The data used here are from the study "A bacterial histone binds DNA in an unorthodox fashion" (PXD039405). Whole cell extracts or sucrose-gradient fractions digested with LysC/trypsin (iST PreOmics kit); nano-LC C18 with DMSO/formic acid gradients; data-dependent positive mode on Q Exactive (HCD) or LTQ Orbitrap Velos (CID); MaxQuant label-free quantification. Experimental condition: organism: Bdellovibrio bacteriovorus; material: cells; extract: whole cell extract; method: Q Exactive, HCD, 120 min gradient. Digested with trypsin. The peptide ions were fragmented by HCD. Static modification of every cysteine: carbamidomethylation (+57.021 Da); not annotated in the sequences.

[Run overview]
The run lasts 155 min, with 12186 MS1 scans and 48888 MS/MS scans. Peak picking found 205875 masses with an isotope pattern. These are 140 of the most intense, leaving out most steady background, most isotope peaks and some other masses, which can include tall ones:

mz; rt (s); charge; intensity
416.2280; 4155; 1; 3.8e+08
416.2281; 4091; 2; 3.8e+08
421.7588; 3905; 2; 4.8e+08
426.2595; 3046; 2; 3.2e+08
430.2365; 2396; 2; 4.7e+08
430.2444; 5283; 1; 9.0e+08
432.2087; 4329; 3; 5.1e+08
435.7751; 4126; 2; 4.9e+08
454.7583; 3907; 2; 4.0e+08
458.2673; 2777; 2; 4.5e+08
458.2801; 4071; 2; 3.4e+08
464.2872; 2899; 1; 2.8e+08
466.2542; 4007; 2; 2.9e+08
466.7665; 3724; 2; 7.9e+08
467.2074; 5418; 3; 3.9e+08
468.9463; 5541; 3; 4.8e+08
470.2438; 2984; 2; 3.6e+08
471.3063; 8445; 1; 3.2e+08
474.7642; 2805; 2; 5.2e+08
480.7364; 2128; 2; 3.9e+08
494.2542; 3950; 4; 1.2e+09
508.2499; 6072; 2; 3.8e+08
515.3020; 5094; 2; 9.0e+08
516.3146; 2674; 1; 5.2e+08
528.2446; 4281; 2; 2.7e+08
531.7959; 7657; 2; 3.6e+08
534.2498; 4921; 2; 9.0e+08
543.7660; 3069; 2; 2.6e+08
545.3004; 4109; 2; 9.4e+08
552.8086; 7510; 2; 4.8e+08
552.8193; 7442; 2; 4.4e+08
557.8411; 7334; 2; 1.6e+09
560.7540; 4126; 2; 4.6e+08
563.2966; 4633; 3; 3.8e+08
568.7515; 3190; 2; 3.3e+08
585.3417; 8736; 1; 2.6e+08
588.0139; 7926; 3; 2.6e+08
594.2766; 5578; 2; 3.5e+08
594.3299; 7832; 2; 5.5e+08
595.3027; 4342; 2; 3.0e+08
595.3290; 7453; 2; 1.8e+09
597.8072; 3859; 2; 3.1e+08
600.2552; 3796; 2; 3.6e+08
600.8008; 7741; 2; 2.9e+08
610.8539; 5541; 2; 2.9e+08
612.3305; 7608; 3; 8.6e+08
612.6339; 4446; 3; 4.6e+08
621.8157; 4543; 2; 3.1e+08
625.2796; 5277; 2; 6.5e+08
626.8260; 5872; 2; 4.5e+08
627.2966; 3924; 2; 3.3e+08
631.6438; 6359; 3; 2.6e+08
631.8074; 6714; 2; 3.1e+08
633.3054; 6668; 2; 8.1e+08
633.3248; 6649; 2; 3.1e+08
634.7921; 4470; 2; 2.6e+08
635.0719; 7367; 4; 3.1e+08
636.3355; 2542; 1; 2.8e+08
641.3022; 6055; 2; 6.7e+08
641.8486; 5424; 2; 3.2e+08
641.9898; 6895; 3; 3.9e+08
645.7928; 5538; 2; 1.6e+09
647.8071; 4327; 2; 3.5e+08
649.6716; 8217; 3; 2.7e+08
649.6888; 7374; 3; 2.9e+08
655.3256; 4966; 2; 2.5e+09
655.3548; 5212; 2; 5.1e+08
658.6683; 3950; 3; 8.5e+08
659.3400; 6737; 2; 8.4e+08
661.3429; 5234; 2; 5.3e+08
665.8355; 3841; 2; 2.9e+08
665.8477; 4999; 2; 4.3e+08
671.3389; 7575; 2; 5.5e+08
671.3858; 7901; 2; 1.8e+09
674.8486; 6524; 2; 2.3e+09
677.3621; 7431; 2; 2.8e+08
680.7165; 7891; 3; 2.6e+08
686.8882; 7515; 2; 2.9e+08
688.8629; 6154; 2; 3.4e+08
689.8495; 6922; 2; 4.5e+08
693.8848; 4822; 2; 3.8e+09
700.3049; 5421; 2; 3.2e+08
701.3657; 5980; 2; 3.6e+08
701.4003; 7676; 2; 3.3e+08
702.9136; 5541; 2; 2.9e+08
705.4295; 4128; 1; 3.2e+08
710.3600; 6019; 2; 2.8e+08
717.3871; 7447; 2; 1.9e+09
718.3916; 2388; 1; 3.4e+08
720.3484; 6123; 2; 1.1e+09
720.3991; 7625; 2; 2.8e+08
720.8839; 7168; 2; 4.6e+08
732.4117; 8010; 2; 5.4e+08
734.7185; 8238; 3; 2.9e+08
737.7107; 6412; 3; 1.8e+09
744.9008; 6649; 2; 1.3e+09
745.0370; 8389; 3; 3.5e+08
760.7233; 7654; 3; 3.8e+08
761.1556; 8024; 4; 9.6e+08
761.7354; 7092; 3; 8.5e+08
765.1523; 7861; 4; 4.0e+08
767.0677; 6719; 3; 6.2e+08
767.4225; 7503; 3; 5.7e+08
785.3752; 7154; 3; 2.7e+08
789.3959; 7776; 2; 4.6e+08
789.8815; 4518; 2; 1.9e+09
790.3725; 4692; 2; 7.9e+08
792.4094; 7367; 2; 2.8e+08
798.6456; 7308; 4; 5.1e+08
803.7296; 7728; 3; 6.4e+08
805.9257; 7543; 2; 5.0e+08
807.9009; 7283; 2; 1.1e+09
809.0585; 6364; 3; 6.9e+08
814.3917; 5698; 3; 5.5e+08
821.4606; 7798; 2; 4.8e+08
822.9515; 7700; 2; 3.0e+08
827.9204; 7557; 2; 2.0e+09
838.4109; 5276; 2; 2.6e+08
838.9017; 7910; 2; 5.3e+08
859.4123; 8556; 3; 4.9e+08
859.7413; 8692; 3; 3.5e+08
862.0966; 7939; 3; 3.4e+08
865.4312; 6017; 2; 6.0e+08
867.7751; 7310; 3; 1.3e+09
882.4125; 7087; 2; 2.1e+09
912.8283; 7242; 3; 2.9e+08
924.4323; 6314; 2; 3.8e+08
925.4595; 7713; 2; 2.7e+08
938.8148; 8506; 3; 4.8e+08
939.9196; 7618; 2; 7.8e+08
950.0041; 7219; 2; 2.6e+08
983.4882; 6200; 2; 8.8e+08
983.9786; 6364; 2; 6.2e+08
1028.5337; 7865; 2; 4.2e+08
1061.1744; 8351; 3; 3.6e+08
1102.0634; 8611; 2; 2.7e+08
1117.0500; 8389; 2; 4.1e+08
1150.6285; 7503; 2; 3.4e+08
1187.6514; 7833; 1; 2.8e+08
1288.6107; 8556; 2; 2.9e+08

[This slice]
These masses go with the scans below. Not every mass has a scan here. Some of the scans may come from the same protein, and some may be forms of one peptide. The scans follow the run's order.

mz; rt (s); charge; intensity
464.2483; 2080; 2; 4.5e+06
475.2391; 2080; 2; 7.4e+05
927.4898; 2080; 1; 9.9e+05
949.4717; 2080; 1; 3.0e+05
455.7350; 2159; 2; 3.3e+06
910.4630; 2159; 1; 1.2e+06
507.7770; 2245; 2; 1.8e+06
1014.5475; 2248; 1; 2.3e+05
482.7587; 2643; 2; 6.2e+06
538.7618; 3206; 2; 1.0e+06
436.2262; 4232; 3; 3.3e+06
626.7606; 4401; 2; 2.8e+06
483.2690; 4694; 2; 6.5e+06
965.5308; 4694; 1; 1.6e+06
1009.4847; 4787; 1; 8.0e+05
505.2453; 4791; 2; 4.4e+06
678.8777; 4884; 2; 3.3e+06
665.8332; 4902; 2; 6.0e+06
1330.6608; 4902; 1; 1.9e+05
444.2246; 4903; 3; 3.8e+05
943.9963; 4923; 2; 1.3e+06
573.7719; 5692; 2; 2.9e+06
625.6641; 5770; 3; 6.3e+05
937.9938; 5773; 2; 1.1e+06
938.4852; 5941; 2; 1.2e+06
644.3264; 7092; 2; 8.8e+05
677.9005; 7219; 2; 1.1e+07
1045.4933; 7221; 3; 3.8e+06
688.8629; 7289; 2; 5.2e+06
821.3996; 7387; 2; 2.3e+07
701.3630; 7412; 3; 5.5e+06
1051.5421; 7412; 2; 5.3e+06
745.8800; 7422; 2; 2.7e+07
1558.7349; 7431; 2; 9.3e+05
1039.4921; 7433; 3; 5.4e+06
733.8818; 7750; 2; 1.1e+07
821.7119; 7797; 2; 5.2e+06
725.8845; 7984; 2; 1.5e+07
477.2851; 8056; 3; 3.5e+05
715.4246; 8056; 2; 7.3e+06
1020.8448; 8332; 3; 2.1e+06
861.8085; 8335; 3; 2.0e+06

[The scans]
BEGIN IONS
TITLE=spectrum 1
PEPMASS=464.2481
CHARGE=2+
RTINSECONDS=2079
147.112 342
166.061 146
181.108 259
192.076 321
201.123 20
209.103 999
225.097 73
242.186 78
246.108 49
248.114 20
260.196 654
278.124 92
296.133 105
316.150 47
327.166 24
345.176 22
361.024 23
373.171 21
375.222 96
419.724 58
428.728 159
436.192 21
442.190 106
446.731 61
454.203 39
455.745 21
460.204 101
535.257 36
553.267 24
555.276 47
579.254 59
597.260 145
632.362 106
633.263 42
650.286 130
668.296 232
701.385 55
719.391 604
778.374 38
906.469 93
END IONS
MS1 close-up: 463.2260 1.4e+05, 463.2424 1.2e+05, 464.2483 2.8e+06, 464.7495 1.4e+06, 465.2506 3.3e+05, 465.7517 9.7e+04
Top hit: AHSGTVDLK - 0.99
From: FecR protein domain-containing protein (Bd2405, Q6MKI5)
Interpreted peaks: {"y1": 147.112, "y2": 260.196, "y3": 375.222, "y6": 632.362, "y7": 719.391, "y8++": 428.728, "b2": 209.103, "b3": 296.133, "b5": 454.203, "b6": 553.267, "b7": 668.296, "y2-H2O": 242.186, "y7-H2O": 701.385, "y8-H2O++": 419.724, "b3-H2O": 278.124, "b5-H2O": 436.192, "b6-H2O": 535.257, "b7-H2O": 650.286, "a2": 181.108, "int(TV)": 201.123, "int(HS)": 225.097, "int(SGT)": 246.108, "int(TVD)": 316.150, "int(SGTV)": 345.176, "int(GTVD)": 373.171}

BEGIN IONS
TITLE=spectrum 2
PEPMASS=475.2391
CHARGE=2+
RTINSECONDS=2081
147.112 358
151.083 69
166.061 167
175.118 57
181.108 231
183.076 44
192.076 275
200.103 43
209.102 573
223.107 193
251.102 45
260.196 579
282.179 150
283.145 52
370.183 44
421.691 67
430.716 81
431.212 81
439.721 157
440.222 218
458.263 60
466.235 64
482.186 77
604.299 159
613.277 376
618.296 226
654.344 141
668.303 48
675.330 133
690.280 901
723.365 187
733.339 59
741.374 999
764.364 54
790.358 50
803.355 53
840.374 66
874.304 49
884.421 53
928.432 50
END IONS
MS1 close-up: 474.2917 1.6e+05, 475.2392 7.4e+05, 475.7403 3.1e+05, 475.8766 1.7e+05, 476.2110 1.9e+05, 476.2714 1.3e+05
Against scan 1, the neutral mass is about 21.98 Da heavier. The peaks in common include scan 1's b2, y1 and y2. Moved by the same mass, divided by the ion's charge: that scan's b7 to 690.280, y6 to 654.344, y7 to 741.374, y8++ to 439.721.
Top hit: AHSGTVDLK with a sodium ion in place of a proton (+21.982 Da) (unlocalised) - 0.90
From: FecR protein domain-containing protein (Bd2405, Q6MKI5)
Interpreted peaks: {"y1": 147.112, "y2": 260.196, "y6": 654.344, "y7": 741.374, "y8++": 439.721, "b2": 209.102, "b7": 690.280, "y7-H2O": 723.365, "y8-H2O++": 430.716, "a2": 181.108, "prec-H2O++": 466.235}

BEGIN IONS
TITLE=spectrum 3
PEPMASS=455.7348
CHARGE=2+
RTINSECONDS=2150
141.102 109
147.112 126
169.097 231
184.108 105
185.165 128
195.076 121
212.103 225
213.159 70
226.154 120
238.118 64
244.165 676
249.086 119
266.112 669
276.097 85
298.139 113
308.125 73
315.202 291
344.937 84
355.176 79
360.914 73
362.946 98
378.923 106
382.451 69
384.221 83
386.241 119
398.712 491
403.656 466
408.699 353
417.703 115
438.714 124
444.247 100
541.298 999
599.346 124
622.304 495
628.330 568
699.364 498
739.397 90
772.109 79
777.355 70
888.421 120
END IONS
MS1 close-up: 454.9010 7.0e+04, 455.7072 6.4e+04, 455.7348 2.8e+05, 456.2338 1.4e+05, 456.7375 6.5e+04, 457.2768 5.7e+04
Top hit: NPASPEAPK - 0.99
From: FecR protein domain-containing protein (Bd2405, Q6MKI5)
Interpreted peaks: {"y1": 147.112, "y2": 244.165, "y3": 315.202, "y4": 444.247, "y5": 541.298, "y6": 628.330, "y7": 699.364, "y8++": 398.712, "b2": 212.103, "y2-H2O": 226.154, "b2-NH3": 195.076, "b3-NH3": 266.112, "a2": 184.108, "int(PA-CO)": 141.102, "int(PA)": 169.097, "int(PEA)": 298.139}

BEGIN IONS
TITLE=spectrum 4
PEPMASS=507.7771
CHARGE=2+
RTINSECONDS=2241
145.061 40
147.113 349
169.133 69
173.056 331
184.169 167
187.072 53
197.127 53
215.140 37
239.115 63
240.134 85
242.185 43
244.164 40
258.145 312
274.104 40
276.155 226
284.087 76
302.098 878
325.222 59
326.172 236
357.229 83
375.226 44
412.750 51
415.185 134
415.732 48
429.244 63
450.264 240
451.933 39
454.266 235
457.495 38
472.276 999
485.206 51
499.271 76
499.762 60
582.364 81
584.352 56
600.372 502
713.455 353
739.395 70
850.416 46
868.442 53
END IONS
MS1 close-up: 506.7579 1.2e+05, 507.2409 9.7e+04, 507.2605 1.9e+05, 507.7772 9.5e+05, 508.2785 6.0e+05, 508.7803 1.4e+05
Top hit: DGEIKPVEK - 0.99
From: FecR protein domain-containing protein (Bd2405, Q6MKI5)
Interpreted peaks: {"y1": 147.113, "y2": 276.155, "y3": 375.226, "y4": 472.276, "y5": 600.372, "y6": 713.455, "y6++": 357.229, "y8++": 450.264, "b2": 173.056, "b3": 302.098, "b4": 415.185, "b7": 739.395, "b8": 868.442, "y2-H2O": 258.145, "y4-H2O": 454.266, "y5-H2O": 582.364, "y7-H2O++": 412.750, "b3-H2O": 284.087, "a2": 145.061, "a3": 274.104, "int(PV-CO)": 169.133, "int(GE)": 187.072, "int(PV)": 197.127, "int(IK)": 242.185, "int(KPV)": 325.222, "int(PVE)": 326.172}

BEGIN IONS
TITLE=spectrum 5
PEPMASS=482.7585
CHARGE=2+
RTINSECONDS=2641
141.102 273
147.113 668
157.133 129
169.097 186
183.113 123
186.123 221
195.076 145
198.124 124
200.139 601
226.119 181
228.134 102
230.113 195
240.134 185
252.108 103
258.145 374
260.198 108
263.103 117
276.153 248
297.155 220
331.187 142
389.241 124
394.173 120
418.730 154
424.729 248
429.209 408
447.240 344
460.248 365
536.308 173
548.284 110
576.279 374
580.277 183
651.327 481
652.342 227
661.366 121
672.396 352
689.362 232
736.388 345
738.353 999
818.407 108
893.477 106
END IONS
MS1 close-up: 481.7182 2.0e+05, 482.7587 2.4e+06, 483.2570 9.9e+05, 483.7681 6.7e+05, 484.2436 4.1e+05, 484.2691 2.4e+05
Top hit: LSNNFLEK - 0.80; or GGNISFLEK - 0.15
The evidence is split between these peptides.
From: PF08002 family protein (LMANV2_170031, A0AAQ1NVC8, Leptospira interrogans), if the peptide is right
Interpreted peaks under the best match: {"y1": 147.113, "y2": 276.153, "y3": 389.241, "y4": 536.308, "b4": 429.209, "b5": 576.279, "b6": 689.362, "b7": 818.407, "y2-H2O": 258.145, "b2-H2O": 183.113, "b3-H2O": 297.155, "a5": 548.284, "a6": 661.366}

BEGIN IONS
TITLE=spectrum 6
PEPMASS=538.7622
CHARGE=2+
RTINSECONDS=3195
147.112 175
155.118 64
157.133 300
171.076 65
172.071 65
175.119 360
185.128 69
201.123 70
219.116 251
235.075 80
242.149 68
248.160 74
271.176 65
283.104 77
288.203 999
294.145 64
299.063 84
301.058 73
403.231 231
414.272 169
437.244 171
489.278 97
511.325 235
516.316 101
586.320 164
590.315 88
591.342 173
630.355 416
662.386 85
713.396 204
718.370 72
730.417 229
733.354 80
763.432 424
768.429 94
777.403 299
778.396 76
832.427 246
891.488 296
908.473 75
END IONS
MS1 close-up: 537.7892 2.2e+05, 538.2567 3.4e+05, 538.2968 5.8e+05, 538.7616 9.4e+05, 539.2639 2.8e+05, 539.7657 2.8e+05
Top hit: NGQM[Oxidation]NLDLR - 0.99
From: FecR protein domain-containing protein (Bd2405, Q6MKI5)
Interpreted peaks: {"y1": 175.119, "y2": 288.203, "y3": 403.231, "y4": 516.316, "y5": 630.355, "y6": 777.403, "b2": 172.071, "y2-NH3": 271.176, "y6-CH4SO": 713.396, "b3-NH3": 283.104}
Apparently also in the isolation window: AIQTATTITR, charge 2, m/z 538.31; its peaks: b2 185.128, b6 586.320, y5 591.342, y6 662.386, y7 763.432, y8 891.488

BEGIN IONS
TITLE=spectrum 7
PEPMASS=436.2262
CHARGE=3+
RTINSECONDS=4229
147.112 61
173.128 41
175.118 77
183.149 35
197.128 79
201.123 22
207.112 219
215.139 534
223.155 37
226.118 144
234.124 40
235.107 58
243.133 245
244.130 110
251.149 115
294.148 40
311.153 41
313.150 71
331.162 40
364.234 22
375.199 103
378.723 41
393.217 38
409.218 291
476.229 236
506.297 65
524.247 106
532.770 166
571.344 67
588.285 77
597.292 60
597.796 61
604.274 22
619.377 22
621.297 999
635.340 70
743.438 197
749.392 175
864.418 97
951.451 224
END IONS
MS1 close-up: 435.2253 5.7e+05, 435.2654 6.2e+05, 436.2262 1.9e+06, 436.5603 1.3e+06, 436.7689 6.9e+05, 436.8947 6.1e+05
Top hit: IEISDKPDFSR - 0.99
From: FecR protein domain-containing protein (Bd2405, Q6MKI5)
Interpreted peaks: {"y1": 175.118, "y3": 409.218, "y4": 524.247, "y5": 621.297, "y5++": 311.153, "y6": 749.392, "y6++": 375.199, "y7": 864.418, "y8": 951.451, "y8++": 476.229, "y9++": 532.770, "y10++": 597.292, "b2": 243.133, "y5-NH3": 604.274, "y10-H2O++": 588.285, "a2": 215.139, "int(IS-CO)": 173.128, "int(IS)": 201.123, "int(FS-CO)": 207.112, "int(FS)": 235.107, "int(DK)": 244.130, "int(SDK-H2O)": 313.150, "int(SDK)": 331.162, "y10++ M+1": 597.796}

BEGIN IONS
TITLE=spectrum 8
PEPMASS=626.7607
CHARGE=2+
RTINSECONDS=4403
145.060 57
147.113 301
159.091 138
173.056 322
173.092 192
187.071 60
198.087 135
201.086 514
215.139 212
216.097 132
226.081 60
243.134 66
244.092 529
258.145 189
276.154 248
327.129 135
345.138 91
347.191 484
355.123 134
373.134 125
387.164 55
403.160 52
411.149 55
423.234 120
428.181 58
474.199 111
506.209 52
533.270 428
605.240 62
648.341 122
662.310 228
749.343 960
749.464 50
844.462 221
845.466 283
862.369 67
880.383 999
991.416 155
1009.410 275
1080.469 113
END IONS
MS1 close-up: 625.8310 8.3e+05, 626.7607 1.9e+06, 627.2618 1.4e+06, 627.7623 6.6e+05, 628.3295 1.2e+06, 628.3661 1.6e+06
Top hit: GDAEMSEWAEK - 0.99
From: FecR protein domain-containing protein (Bd2405, Q6MKI5)
Interpreted peaks: {"y1": 147.113, "y2": 276.154, "y3": 347.191, "y4": 533.270, "y5": 662.310, "y6": 749.343, "y7": 880.383, "y9": 1080.469, "b2": 173.056, "b3": 244.092, "b4": 373.134, "y2-H2O": 258.145, "y7-H2O": 862.369, "y8-H2O": 991.416, "b3-H2O": 226.081, "b4-H2O": 355.123, "a2": 145.060, "a3": 216.097, "a4": 345.138, "int(AE-CO)": 173.092, "int(DA)": 187.071, "int(AE)": 201.086, "int(EWA)": 387.164, "int(SEW)": 403.160, "int(SEWA)": 474.199, "immonium W": 159.091}

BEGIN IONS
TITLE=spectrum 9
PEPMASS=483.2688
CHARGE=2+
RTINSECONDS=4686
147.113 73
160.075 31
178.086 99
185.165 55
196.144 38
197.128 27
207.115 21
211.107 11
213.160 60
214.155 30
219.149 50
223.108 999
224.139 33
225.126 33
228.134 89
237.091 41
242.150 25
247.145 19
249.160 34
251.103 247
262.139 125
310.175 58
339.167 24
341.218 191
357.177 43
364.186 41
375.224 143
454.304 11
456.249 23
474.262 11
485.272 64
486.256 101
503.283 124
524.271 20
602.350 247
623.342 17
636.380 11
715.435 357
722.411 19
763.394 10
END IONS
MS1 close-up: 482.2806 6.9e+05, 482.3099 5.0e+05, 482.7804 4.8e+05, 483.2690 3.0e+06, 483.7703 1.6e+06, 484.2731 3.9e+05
Top hit: SYLVQIDK - 0.99
From: FecR protein domain-containing protein (Bd2405, Q6MKI5)
Interpreted peaks: {"y1": 147.113, "y2": 262.139, "y3": 375.224, "y4": 503.283, "y5": 602.350, "y6": 715.435, "b2": 251.103, "b3": 364.186, "y4-H2O": 485.272, "y4-NH3": 486.256, "a2": 223.108, "prec-H2O++": 474.262, "int(LV-CO)": 185.165, "int(LV)": 213.160, "int(QI-CO)": 214.155, "int(VQ)": 228.134, "int(QI)": 242.150, "int(LVQ)": 341.218, "int(QID)": 357.177, "int(LVQI)": 454.304, "int(VQID)": 456.249}

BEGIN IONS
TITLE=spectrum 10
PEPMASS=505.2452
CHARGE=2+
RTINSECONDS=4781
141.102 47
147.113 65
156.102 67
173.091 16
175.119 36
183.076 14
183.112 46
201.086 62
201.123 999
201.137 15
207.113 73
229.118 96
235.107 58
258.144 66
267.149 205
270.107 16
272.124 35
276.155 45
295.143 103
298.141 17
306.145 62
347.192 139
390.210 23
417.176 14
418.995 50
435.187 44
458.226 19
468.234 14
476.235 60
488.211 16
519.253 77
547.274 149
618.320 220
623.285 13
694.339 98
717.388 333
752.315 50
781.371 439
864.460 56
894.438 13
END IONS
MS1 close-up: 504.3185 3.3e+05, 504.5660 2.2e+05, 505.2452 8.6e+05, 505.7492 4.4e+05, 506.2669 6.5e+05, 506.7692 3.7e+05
Top hit: DISFAEAEK - 0.99
From: FecR protein domain-containing protein (Bd2405, Q6MKI5)
Interpreted peaks: {"y1": 147.113, "y2": 276.155, "y3": 347.192, "y4": 476.235, "y5": 547.274, "y6": 694.339, "y7": 781.371, "b2": 229.118, "y2-H2O": 258.144, "y4-H2O": 458.226, "b3-H2O": 298.141, "a2": 201.123, "int(AE-CO)": 173.091, "int(AE-H2O)": 183.076, "int(AE)": 201.086, "int(SF-CO)": 207.113, "int(SF)": 235.107, "int(AEA)": 272.124, "int(SFA)": 306.145, "int(SFAE)": 435.187}

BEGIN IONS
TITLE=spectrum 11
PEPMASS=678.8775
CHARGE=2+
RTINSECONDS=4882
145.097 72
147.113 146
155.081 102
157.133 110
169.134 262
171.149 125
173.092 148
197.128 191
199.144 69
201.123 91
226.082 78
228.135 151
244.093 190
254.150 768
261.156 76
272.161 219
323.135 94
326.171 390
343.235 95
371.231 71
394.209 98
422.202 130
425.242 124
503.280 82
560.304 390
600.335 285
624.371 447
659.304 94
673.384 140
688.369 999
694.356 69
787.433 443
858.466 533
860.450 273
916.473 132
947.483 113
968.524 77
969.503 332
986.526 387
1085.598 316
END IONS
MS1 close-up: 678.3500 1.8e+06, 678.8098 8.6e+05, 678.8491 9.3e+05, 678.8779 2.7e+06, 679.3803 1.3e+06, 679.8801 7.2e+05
Top hit: ATVVQANIGNLEK - 0.99
From: Apolipoprotein N-acyltransferase (lnt, P61032)
Interpreted peaks: {"y1": 147.113, "y4": 503.280, "y5": 560.304, "y6": 673.384, "y7": 787.433, "y8": 858.466, "y9": 986.526, "y10": 1085.598, "b2": 173.092, "b3": 272.161, "b4": 371.231, "b10": 968.524, "y9-NH3": 969.503, "b2-H2O": 155.081, "b3-H2O": 254.150, "a2": 145.097, "a4": 343.235, "int(VV-CO)": 171.149, "int(VV)": 199.144, "int(TV)": 201.123, "int(VQ)": 228.135}

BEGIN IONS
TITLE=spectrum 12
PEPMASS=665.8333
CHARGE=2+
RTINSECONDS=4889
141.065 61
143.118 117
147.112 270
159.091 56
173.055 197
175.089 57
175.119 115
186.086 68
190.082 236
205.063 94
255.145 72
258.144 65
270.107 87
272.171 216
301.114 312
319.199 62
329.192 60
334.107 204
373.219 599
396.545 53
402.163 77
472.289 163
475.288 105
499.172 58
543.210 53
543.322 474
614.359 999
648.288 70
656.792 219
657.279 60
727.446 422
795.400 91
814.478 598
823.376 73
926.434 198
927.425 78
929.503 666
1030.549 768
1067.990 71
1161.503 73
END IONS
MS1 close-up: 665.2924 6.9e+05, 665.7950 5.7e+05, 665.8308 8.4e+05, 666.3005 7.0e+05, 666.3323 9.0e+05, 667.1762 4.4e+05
Top hit: DGQTDSLAAVTPR - 0.99
From: FecR protein domain-containing protein (Bd2405, Q6MKI5)
Interpreted peaks: {"y1": 175.119, "y2": 272.171, "y3": 373.219, "y4": 472.289, "y5": 543.322, "y6": 614.359, "y7": 727.446, "y8": 814.478, "y9": 929.503, "y10": 1030.549, "b2": 173.055, "b3": 301.114, "b4": 402.163, "y2-NH3": 255.145, "b5-H2O": 499.172, "int(GQ)": 186.086}

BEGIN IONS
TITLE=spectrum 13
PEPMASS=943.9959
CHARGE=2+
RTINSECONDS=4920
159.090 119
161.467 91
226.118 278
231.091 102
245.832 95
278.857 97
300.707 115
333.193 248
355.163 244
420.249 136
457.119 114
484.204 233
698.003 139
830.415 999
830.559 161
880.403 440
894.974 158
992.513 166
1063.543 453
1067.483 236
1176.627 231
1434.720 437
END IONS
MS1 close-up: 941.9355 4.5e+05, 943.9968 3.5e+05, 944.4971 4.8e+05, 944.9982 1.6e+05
Top hit: VKPQEELATTTEVQWK - 0.90
From: FecR protein domain-containing protein (Bd2405, Q6MKI5)
Interpreted peaks: {"y2": 333.193, "y8": 992.513, "y9": 1063.543, "y10": 1176.627, "y12": 1434.720, "y14++": 830.415, "int(PQ)": 226.118, "int(PQE)": 355.163, "int(PQEE)": 484.204, "immonium W": 159.090}

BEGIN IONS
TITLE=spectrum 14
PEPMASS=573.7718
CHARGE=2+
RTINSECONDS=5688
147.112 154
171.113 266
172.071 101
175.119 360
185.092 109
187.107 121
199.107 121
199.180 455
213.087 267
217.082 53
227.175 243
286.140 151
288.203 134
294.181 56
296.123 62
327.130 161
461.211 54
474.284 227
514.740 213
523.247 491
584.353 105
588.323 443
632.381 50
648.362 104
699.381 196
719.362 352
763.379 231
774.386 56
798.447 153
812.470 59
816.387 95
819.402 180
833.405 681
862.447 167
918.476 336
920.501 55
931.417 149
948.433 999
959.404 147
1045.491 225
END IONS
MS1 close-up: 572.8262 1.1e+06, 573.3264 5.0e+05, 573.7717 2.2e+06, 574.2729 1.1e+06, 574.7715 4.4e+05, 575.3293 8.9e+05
Top hit: TPDNMNWLR - 0.99
From: FecR protein domain-containing protein (Bd2405, Q6MKI5)
Interpreted peaks: {"y1": 175.119, "y2": 288.203, "y3": 474.284, "y4": 588.323, "y5": 719.362, "y6": 833.405, "y7": 948.433, "y8": 1045.491, "y8++": 523.247, "b2": 199.107, "y6-NH3": 816.387, "y7-NH3": 931.417, "y8-NH3++": 514.740, "b3-H2O": 296.123, "a2": 171.113, "a3": 286.140, "int(PD-CO)": 185.092, "int(PD)": 213.087, "int(PDN)": 327.130}

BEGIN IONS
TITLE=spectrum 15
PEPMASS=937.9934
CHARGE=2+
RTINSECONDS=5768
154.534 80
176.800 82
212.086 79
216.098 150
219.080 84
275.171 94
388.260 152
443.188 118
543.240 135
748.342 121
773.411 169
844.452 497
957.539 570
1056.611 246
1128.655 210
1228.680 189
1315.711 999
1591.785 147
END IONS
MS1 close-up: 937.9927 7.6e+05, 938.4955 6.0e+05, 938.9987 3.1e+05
Top hit: STNTGVSTAVLANGDVLQK - 0.99
From: Apolipoprotein N-acyltransferase (lnt, P61032)
Interpreted peaks: {"y2": 275.171, "y3": 388.260, "y7": 773.411, "y8": 844.452, "y9": 957.539, "y10": 1056.611, "y12": 1228.680, "y13": 1315.711, "b8": 748.342, "b5-H2O": 443.188, "b6-NH3": 543.240, "int(TN)": 216.098}

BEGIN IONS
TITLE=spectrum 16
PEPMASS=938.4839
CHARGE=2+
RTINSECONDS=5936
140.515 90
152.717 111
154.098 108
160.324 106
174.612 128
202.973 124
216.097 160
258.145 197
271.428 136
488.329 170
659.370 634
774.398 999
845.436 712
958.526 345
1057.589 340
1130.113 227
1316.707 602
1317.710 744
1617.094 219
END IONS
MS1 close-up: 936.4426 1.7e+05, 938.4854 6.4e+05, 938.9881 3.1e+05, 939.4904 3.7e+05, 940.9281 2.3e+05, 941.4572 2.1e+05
Compared with scan 15, this peptide measures about 0.98 Da heavier. Shifted by that mass: that scan's y7 to 774.398, y8 to 845.436, y9 to 958.526, y10 to 1057.589, y13 to 1316.707.
Top hit: STNTGVSTAVLAN[Deamidated]GDVLQK - 0.90
From: Apolipoprotein N-acyltransferase (lnt, P61032)
Interpreted peaks: {"y6": 659.370, "y7": 774.398, "y8": 845.436, "y9": 958.526, "y10": 1057.589, "y13": 1316.707, "y2-NH3": 258.145, "int(TN)": 216.097, "y13 M+1": 1317.710}

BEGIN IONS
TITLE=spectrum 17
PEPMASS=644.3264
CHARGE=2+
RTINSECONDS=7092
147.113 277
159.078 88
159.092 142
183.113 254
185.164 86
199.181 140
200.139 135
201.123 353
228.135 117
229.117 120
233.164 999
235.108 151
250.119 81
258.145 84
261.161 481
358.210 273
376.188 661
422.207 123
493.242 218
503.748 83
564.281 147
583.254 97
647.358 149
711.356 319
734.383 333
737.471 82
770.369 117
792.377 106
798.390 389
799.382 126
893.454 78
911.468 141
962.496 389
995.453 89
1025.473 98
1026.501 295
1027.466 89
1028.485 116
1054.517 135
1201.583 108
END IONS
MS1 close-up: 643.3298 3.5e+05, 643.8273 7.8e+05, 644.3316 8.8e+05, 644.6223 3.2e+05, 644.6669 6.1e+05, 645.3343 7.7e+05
Top hit: FLDLSFAAM[Oxidation]QK selected as M+1 - 0.99
From: Apolipoprotein N-acyltransferase (lnt, P61032)
Interpreted peaks: {"y1": 147.113, "y3": 422.207, "y4": 493.242, "y5": 564.281, "y6": 711.356, "y7": 798.390, "y8": 911.468, "y9": 1026.501, "b2": 261.161, "b3": 376.188, "y2-NH3": 258.145, "y3-CH4SO": 358.210, "y7-CH4SO": 734.383, "y8-H2O": 893.454, "y9-CH4SO": 962.496, "a2": 233.164, "int(LS-H2O)": 183.113, "int(LS)": 201.123, "int(LD)": 229.117, "int(SF)": 235.108}

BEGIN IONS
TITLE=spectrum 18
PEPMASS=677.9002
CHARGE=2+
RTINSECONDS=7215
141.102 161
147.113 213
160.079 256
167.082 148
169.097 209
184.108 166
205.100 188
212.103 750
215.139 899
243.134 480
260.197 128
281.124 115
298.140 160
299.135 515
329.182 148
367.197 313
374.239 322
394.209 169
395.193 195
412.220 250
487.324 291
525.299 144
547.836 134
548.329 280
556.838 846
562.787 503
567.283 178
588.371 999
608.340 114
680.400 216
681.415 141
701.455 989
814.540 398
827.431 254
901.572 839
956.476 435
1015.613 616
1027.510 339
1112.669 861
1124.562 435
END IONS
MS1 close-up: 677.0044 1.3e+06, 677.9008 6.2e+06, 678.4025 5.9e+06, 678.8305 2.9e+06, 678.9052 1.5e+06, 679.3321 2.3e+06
Top hit: IEPNSLITLNLK - 0.99
From: FecR protein domain-containing protein (Bd2405, Q6MKI5)
Interpreted peaks: {"y1": 147.113, "y2": 260.197, "y3": 374.239, "y4": 487.324, "y5": 588.371, "y6": 701.455, "y7": 814.540, "y8": 901.572, "y9": 1015.613, "y10": 1112.669, "y10++": 556.838, "b2": 243.134, "y10-H2O++": 547.836, "y10-NH3++": 548.329, "a2": 215.139, "int(PN-CO)": 184.108, "int(PN)": 212.103, "int(PNS-H2O)": 281.124, "int(PNS)": 299.135, "int(TLN)": 329.182, "int(PNSL)": 412.220}

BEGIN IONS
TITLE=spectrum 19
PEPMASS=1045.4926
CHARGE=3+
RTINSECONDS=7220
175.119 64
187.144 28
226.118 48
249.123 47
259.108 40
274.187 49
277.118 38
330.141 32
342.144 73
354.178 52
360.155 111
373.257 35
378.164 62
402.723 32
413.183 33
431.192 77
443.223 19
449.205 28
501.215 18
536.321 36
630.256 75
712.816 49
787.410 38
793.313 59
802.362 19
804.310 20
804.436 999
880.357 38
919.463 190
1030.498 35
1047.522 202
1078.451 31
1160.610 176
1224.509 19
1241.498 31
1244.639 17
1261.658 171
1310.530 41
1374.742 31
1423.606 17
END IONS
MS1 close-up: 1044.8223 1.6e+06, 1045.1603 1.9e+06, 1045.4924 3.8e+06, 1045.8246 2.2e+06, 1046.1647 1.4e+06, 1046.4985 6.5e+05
Top hit: EFTAPQQM[Oxidation]EYSTTGGNLTLQDPGNYVVR selected as M+2 - 0.95
From: FecR protein domain-containing protein (Bd2405, Q6MKI5)
Interpreted peaks: {"y1": 175.119, "y2": 274.187, "y3": 373.257, "y4": 536.321, "y7": 804.436, "y7++": 402.723, "y8": 919.463, "y9": 1047.522, "y10": 1160.610, "y11": 1261.658, "y12": 1374.742, "b2": 277.118, "b3": 378.164, "b4": 449.205, "b7": 802.362, "b9": 1078.451, "b10": 1241.498, "y7-NH3": 787.410, "y9-NH3": 1030.498, "y11-NH3": 1244.639, "b2-H2O": 259.108, "b3-H2O": 360.155, "b4-H2O": 431.192, "b11-H2O": 1310.530, "a2": 249.123, "int(PQ)": 226.118, "int(TGGN)": 330.141, "int(PQQ)": 354.178, "int(PQQM[Oxidation])": 501.215, "int(PQQM[Oxidation]E)": 630.256, "int(PQQM[Oxidation]EY)": 793.313}

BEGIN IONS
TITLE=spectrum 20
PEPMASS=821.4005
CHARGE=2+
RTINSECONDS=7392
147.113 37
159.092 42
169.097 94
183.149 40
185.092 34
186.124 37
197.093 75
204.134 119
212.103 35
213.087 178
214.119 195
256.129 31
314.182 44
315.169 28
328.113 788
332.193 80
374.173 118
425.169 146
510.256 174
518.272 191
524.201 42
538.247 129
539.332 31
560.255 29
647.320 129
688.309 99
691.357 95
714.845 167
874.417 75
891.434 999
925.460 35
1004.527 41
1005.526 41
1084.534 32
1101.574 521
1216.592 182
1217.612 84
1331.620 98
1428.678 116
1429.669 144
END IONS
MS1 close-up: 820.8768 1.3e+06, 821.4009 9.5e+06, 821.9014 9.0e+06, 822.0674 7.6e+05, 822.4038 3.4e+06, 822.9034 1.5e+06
Top hit: VNPDDPLPFEWQGK - 0.99
From: FecR protein domain-containing protein (Bd2405, Q6MKI5)
Interpreted peaks: {"y1": 147.113, "y2": 204.134, "y3": 332.193, "y4": 518.272, "y5": 647.320, "y7": 891.434, "y8": 1004.527, "y9": 1101.574, "y10": 1216.592, "y11": 1331.620, "y12": 1428.678, "y12++": 714.845, "b2": 214.119, "y3-H2O": 314.182, "y3-NH3": 315.169, "y7-NH3": 874.417, "y9-NH3": 1084.534, "b2-NH3": 197.093, "b5-NH3": 524.201, "a2": 186.124, "int(PD-CO)": 185.092, "int(NP)": 212.103, "int(PD)": 213.087, "int(PDD)": 328.113, "int(PFE)": 374.173, "int(PDDP)": 425.169, "int(PDDPL)": 538.247, "int(PFEWQ)": 688.309, "immonium W": 159.092, "y8 M+1": 1005.526, "y12 M+1": 1429.669}

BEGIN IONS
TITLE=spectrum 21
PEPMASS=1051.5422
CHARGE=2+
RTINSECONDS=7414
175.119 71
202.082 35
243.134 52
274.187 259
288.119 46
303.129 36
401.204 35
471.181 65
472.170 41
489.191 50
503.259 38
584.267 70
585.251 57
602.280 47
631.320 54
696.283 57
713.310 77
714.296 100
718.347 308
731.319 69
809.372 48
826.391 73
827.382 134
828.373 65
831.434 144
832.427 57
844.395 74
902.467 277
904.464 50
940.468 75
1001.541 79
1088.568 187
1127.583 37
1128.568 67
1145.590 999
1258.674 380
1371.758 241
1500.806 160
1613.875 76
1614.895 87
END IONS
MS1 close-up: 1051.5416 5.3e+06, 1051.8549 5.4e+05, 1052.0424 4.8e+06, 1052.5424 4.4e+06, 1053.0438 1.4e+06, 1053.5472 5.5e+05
Top hit: SNTGELELIGSVAISQNDVR - 0.99
From: FecR protein domain-containing protein (Bd2405, Q6MKI5)
Interpreted peaks: {"y1": 175.119, "y2": 274.187, "y4": 503.259, "y5": 631.320, "y6": 718.347, "y7": 831.434, "y8": 902.467, "y9": 1001.541, "y10": 1088.568, "y11": 1145.590, "y12": 1258.674, "y13": 1371.758, "y14": 1500.806, "y15": 1613.875, "b2": 202.082, "b3": 303.129, "b5": 489.191, "b6": 602.280, "b7": 731.319, "b8": 844.395, "y11-H2O": 1127.583, "y11-NH3": 1128.568, "b5-H2O": 471.181, "b5-NH3": 472.170, "b6-H2O": 584.267, "b6-NH3": 585.251, "b7-H2O": 713.310, "b7-NH3": 714.296, "b8-H2O": 826.391, "b8-NH3": 827.382, "b9-NH3": 940.468, "int(EL)": 243.134, "int(TGE)": 288.119, "int(TGEL)": 401.204}

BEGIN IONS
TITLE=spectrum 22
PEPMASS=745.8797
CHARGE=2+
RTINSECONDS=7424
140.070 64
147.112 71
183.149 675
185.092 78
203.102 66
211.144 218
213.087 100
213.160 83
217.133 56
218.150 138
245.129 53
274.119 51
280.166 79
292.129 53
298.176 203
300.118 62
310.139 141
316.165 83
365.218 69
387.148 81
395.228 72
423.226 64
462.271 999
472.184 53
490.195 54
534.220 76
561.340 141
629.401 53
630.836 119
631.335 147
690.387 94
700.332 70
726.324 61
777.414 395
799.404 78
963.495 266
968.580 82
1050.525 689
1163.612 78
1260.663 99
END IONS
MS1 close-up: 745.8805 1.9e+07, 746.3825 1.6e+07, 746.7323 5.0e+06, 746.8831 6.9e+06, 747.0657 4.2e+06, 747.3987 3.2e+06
Top hit: ETPISWSEVPFAK - 0.99
From: FecR protein domain-containing protein (Bd2405, Q6MKI5)
Interpreted peaks: {"y1": 147.112, "y2": 218.150, "y3": 365.218, "y4": 462.271, "y5": 561.340, "y6": 690.387, "y7": 777.414, "y8": 963.495, "y9": 1050.525, "y10": 1163.612, "y11": 1260.663, "y11++": 630.836, "b2-H2O": 213.087, "b3-H2O": 310.139, "b4-H2O": 423.226, "a2": 203.102, "int(PI-CO)": 183.149, "int(PI)": 211.144, "int(PF-CO)": 217.133, "int(PF)": 245.129, "int(SW)": 274.119, "int(PIS-H2O)": 280.166, "int(PIS)": 298.176, "int(PFA)": 316.165, "int(SWSE)": 490.195, "int(PISWSE)": 700.332, "y11++ M+1": 631.335}

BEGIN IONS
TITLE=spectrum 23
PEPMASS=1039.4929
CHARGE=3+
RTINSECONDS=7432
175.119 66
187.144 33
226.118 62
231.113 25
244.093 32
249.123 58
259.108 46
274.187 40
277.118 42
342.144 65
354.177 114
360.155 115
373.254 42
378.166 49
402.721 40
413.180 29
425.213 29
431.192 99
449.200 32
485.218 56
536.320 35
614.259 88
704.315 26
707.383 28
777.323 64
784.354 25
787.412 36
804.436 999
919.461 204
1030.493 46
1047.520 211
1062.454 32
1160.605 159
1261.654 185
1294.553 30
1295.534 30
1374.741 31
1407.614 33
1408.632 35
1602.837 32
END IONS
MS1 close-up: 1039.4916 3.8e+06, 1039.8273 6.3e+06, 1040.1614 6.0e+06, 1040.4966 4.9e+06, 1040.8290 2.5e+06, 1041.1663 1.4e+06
Top hit: EFTAPQQMEYSTTGGNLTLQDPGNYVVR - 0.99
From: FecR protein domain-containing protein (Bd2405, Q6MKI5)
Interpreted peaks: {"y1": 175.119, "y2": 274.187, "y3": 373.254, "y4": 536.320, "y6": 707.383, "y7": 804.436, "y7++": 402.721, "y8": 919.461, "y9": 1047.520, "y10": 1160.605, "y11": 1261.654, "y12": 1374.741, "b2": 277.118, "b3": 378.166, "b4": 449.200, "b9": 1062.454, "y7-NH3": 787.412, "y9-NH3": 1030.493, "b2-H2O": 259.108, "b3-H2O": 360.155, "b4-H2O": 431.192, "b11-NH3": 1295.534, "a2": 249.123, "int(PQ)": 226.118, "int(QD)": 244.093, "int(PQQ)": 354.177, "int(APQQ)": 425.213, "int(PQQM)": 485.218, "int(PQQME)": 614.259, "int(PQQMEY)": 777.323}

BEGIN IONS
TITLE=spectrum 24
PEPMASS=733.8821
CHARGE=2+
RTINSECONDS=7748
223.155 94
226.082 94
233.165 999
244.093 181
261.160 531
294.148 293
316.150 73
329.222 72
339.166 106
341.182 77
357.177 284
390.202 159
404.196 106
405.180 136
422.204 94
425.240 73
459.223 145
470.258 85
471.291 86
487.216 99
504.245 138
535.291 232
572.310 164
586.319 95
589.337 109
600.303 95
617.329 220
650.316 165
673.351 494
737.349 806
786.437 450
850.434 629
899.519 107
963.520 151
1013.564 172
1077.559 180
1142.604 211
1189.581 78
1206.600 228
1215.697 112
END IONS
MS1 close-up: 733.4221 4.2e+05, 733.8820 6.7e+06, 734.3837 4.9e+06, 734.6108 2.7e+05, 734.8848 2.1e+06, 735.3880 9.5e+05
Top hit: FLENLISDLQM[Oxidation]K - 0.99
From: DUF1844 domain-containing protein (Bd2799, Q6MJH8)
Interpreted peaks: {"y2": 294.148, "y3": 422.204, "y4": 535.291, "y5": 650.316, "y6": 737.349, "y7": 850.434, "y8": 963.520, "y9": 1077.559, "y10": 1206.600, "b2": 261.160, "b3": 390.202, "b4": 504.245, "b5": 617.329, "y3-H2O": 404.196, "y3-NH3": 405.180, "y4-CH4SO": 471.291, "y5-CH4SO": 586.319, "y6-CH4SO": 673.351, "y7-CH4SO": 786.437, "y8-CH4SO": 899.519, "y9-CH4SO": 1013.564, "y10-CH4SO": 1142.604, "y10-NH3": 1189.581, "b4-NH3": 487.216, "b5-NH3": 600.303, "a2": 233.165, "a5": 589.337, "int(EN-H2O)": 226.082, "int(EN)": 244.093, "int(ISD)": 316.150, "int(LEN-H2O)": 339.166, "int(LEN)": 357.177, "int(LENL)": 470.258}

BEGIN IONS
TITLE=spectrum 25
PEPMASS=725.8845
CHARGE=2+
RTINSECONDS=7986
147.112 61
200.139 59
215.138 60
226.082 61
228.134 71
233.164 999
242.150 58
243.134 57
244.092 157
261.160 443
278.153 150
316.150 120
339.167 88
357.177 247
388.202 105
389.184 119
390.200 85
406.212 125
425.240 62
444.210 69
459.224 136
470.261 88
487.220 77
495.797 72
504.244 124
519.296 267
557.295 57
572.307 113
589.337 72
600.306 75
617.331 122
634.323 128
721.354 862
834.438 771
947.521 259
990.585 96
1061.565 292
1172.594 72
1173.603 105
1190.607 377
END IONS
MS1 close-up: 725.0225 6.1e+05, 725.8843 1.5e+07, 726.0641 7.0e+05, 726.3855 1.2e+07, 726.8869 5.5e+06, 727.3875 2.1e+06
Against scan 24, this peptide measures about 16.00 Da lighter. Recurring here: scan 24's b2, b3, b4 and b5. Shifted by that mass: that scan's y2 to 278.153, y3 to 406.212, y4 to 519.296, y5 to 634.323, y6 to 721.354.
Top hit: FLENLISDLQMK - 0.99
From: DUF1844 domain-containing protein (Bd2799, Q6MJH8)
Interpreted peaks: {"y1": 147.112, "y2": 278.153, "y3": 406.212, "y4": 519.296, "y5": 634.323, "y6": 721.354, "y7": 834.438, "y8": 947.521, "y9": 1061.565, "y10": 1190.607, "b2": 261.160, "b3": 390.200, "b4": 504.244, "b5": 617.331, "y3-H2O": 388.202, "y3-NH3": 389.184, "y10-H2O": 1172.594, "b4-NH3": 487.220, "b5-NH3": 600.306, "a2": 233.164, "a5": 589.337, "int(NL-CO)": 200.139, "int(LE-CO)": 215.138, "int(EN-H2O)": 226.082, "int(NL)": 228.134, "int(LQ)": 242.150, "int(LE)": 243.134, "int(EN)": 244.092, "int(ISD)": 316.150, "int(LEN-H2O)": 339.167, "int(LEN)": 357.177, "int(SDLQ)": 444.210, "int(LENL)": 470.261}

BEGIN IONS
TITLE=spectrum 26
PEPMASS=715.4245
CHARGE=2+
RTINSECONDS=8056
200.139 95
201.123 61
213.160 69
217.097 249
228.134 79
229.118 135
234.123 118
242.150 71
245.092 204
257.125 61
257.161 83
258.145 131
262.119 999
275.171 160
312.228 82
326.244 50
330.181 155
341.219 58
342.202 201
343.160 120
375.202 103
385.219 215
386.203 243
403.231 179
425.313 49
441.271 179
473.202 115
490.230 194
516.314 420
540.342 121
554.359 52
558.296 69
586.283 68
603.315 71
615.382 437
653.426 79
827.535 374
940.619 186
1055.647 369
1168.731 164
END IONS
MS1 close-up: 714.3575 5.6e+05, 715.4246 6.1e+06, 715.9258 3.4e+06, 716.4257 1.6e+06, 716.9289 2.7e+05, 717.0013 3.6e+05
Top hit: FNIDLLVVLQQK - 0.99
From: DUF1844 domain-containing protein (Bd2799, Q6MJH8)
Interpreted peaks: {"y2": 275.171, "y3": 403.231, "y4": 516.314, "y5": 615.382, "y7": 827.535, "y8": 940.619, "y9": 1055.647, "y10": 1168.731, "b2": 262.119, "b3": 375.202, "b4": 490.230, "b5": 603.315, "y2-H2O": 257.161, "y2-NH3": 258.145, "y3-H2O": 385.219, "y3-NH3": 386.203, "b2-NH3": 245.092, "b4-NH3": 473.202, "b5-NH3": 586.283, "a2": 234.123, "int(NI-CO)": 200.139, "int(ID-CO)": 201.123, "int(LV)": 213.160, "int(NI)": 228.134, "int(ID)": 229.118, "int(LQ)": 242.150, "int(QQ)": 257.125, "int(LVV)": 312.228, "int(LLV)": 326.244, "int(VLQ)": 341.219, "int(IDL)": 342.202, "int(NID)": 343.160, "int(LLVV)": 425.313, "int(DLLV)": 441.271}

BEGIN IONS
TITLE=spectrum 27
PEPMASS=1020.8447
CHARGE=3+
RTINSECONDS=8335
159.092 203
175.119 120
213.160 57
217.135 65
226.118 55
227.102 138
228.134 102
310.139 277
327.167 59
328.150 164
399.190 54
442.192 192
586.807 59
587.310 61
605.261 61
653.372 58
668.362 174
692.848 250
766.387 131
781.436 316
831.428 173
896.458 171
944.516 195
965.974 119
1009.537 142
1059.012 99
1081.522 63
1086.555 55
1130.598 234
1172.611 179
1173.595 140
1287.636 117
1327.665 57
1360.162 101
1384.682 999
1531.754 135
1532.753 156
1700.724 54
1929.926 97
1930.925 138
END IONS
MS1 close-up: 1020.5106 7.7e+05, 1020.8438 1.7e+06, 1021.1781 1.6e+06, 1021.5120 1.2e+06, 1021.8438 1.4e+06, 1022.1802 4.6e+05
Top hit: YPQTDILIWPETAFPDYLDQHLLDR selected as M+1 - 0.99
From: Apolipoprotein N-acyltransferase (lnt, P61032)
Interpreted peaks: {"y1": 175.119, "y5": 653.372, "y6": 781.436, "y7": 896.458, "y8": 1009.537, "y9": 1172.611, "y9++": 586.807, "y10": 1287.636, "y11": 1384.682, "y11++": 692.848, "y12": 1531.754, "y12++": 766.387, "y16": 1929.926, "b5": 605.261, "b7": 831.428, "b8": 944.516, "b9": 1130.598, "y22-NH3++": 1327.665, "int(PQ)": 226.118, "int(PE)": 227.102, "int(PET-H2O)": 310.139, "int(PQT)": 327.167, "int(PET)": 328.150, "int(PETA)": 399.190, "int(PQTD)": 442.192, "int(PQTDIL)": 668.362, "immonium W": 159.092, "y9++ M+1": 587.310, "y12 M+1": 1532.753, "y16 M+1": 1930.925}

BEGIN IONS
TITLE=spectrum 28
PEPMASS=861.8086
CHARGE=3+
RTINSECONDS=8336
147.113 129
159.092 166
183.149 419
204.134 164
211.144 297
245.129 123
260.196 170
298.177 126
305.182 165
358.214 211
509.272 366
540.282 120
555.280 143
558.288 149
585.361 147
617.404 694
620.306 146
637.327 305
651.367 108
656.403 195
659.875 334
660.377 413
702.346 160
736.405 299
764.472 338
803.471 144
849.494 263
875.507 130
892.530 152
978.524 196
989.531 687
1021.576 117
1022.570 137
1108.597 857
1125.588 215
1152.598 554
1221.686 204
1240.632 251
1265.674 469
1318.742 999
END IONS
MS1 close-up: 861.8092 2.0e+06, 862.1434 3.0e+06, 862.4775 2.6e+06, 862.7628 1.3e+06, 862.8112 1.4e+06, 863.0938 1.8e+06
Top hit: KTELLAFGEYLPLSEQFPFLLK - 0.99
From: Apolipoprotein N-acyltransferase (lnt, P61032)
Interpreted peaks: {"y1": 147.113, "y2": 260.196, "y5": 617.404, "y6": 764.472, "y7": 892.530, "y8": 1021.576, "y9": 1108.597, "y10": 1221.686, "y11": 1318.742, "y11++": 659.875, "b5": 585.361, "b6": 656.403, "b7": 803.471, "b9": 989.531, "b10": 1152.598, "b11": 1265.674, "y7-NH3": 875.507, "y11-NH3++": 651.367, "int(LP-CO)": 183.149, "int(LP)": 211.144, "int(FP)": 245.129, "int(PLS)": 298.177, "int(PFL)": 358.214, "int(PLSEQ)": 555.280, "int(PLSEQF)": 702.346, "y11++ M+1": 660.377}

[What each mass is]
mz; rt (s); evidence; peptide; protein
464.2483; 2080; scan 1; AHSGTVDLK; FecR protein domain-containing protein (Q6MKI5)
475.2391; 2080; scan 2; AHSGTVDLK, carrying a sodium ion in place of a proton (+21.982 Da) at an undetermined site; FecR protein domain-containing protein (Q6MKI5)
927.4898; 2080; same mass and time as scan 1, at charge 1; AHSGTVDLK; FecR protein domain-containing protein (Q6MKI5)
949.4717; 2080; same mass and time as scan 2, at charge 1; AHSGTVDLK with a sodium ion in place of a proton (+21.982 Da); the site is not settled; FecR protein domain-containing protein (Q6MKI5)
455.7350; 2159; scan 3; NPASPEAPK; FecR protein domain-containing protein (Q6MKI5)
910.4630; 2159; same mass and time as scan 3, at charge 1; NPASPEAPK; FecR protein domain-containing protein (Q6MKI5)
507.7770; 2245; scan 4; DGEIKPVEK; FecR protein domain-containing protein (Q6MKI5)
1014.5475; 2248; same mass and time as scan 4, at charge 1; DGEIKPVEK; FecR protein domain-containing protein (Q6MKI5)
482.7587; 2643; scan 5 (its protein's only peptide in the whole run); LSNNFLEK (uncertain); PF08002 family protein (A0AAQ1NVC8), if the peptide is right (rests on one peptide)
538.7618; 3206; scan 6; NGQM[Oxidation]NLDLR; FecR protein domain-containing protein (Q6MKI5)
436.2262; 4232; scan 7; IEISDKPDFSR; FecR protein domain-containing protein (Q6MKI5)
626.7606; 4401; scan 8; GDAEMSEWAEK; FecR protein domain-containing protein (Q6MKI5)
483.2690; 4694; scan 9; SYLVQIDK; FecR protein domain-containing protein (Q6MKI5)
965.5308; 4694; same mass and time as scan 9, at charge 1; SYLVQIDK; FecR protein domain-containing protein (Q6MKI5)
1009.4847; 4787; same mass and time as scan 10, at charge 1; DISFAEAEK; FecR protein domain-containing protein (Q6MKI5)
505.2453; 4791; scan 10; DISFAEAEK; FecR protein domain-containing protein (Q6MKI5)
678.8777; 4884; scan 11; ATVVQANIGNLEK; lnt
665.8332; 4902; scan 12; DGQTDSLAAVTPR; FecR protein domain-containing protein (Q6MKI5)
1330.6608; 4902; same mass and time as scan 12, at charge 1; DGQTDSLAAVTPR; FecR protein domain-containing protein (Q6MKI5)
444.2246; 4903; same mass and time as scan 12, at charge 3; DGQTDSLAAVTPR; FecR protein domain-containing protein (Q6MKI5)
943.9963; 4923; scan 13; VKPQEELATTTEVQWK; FecR protein domain-containing protein (Q6MKI5)
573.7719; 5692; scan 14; TPDNMNWLR; FecR protein domain-containing protein (Q6MKI5)
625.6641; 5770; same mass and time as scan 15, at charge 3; STNTGVSTAVLANGDVLQK; lnt
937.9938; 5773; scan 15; STNTGVSTAVLANGDVLQK; lnt
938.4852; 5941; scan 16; STNTGVSTAVLAN[Deamidated]GDVLQK; lnt
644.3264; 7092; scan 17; FLDLSFAAM[Oxidation]QK selected as M+1; lnt
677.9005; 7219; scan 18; IEPNSLITLNLK; FecR protein domain-containing protein (Q6MKI5)
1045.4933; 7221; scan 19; EFTAPQQM[Oxidation]EYSTTGGNLTLQDPGNYVVR selected as M+2; FecR protein domain-containing protein (Q6MKI5)
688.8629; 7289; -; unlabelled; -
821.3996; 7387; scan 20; VNPDDPLPFEWQGK; FecR protein domain-containing protein (Q6MKI5)
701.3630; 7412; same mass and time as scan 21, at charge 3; SNTGELELIGSVAISQNDVR; FecR protein domain-containing protein (Q6MKI5)
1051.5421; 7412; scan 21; SNTGELELIGSVAISQNDVR; FecR protein domain-containing protein (Q6MKI5)
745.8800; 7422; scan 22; ETPISWSEVPFAK; FecR protein domain-containing protein (Q6MKI5)
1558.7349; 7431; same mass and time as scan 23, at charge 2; EFTAPQQMEYSTTGGNLTLQDPGNYVVR; FecR protein domain-containing protein (Q6MKI5)
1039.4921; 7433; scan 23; EFTAPQQMEYSTTGGNLTLQDPGNYVVR; FecR protein domain-containing protein (Q6MKI5)
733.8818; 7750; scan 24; FLENLISDLQM[Oxidation]K; DUF1844 domain-containing protein (Q6MJH8)
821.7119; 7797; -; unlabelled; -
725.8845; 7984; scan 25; FLENLISDLQMK; DUF1844 domain-containing protein (Q6MJH8)
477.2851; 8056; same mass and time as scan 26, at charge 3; FNIDLLVVLQQK; DUF1844 domain-containing protein (Q6MJH8)
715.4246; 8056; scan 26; FNIDLLVVLQQK; DUF1844 domain-containing protein (Q6MJH8)
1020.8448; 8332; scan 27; YPQTDILIWPETAFPDYLDQHLLDR selected as M+1; lnt
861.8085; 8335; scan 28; KTELLAFGEYLPLSEQFPFLLK; lnt

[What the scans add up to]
- Scans 1, 2, 3, 4, 6, 7, 8, 9, 10, 12, 13, 14, 18, 19, 20, 21, 22 and 23: 16 peptides of FecR protein domain-containing protein (Bd2405, Q6MKI5). These scans cover residues 36-55, 99-119, 162-170, 200-208, 215-237, 325-340, 364-376, 436-444, 463-471, 537-557, 560-587, 654-664 and 697-707 of its 722 residues.
- Scans 11, 15, 16, 17, 27 and 28: 5 peptides of Apolipoprotein N-acyltransferase (lnt, P61032). These scans cover residues 244-256, 273-308, 364-385 and 474-492 of its 547 residues.
- Scans 24, 25 and 26: 2 peptides of DUF1844 domain-containing protein (Bd2799, Q6MJH8). These scans cover residues 44-55 and 67-78 of its 82 residues.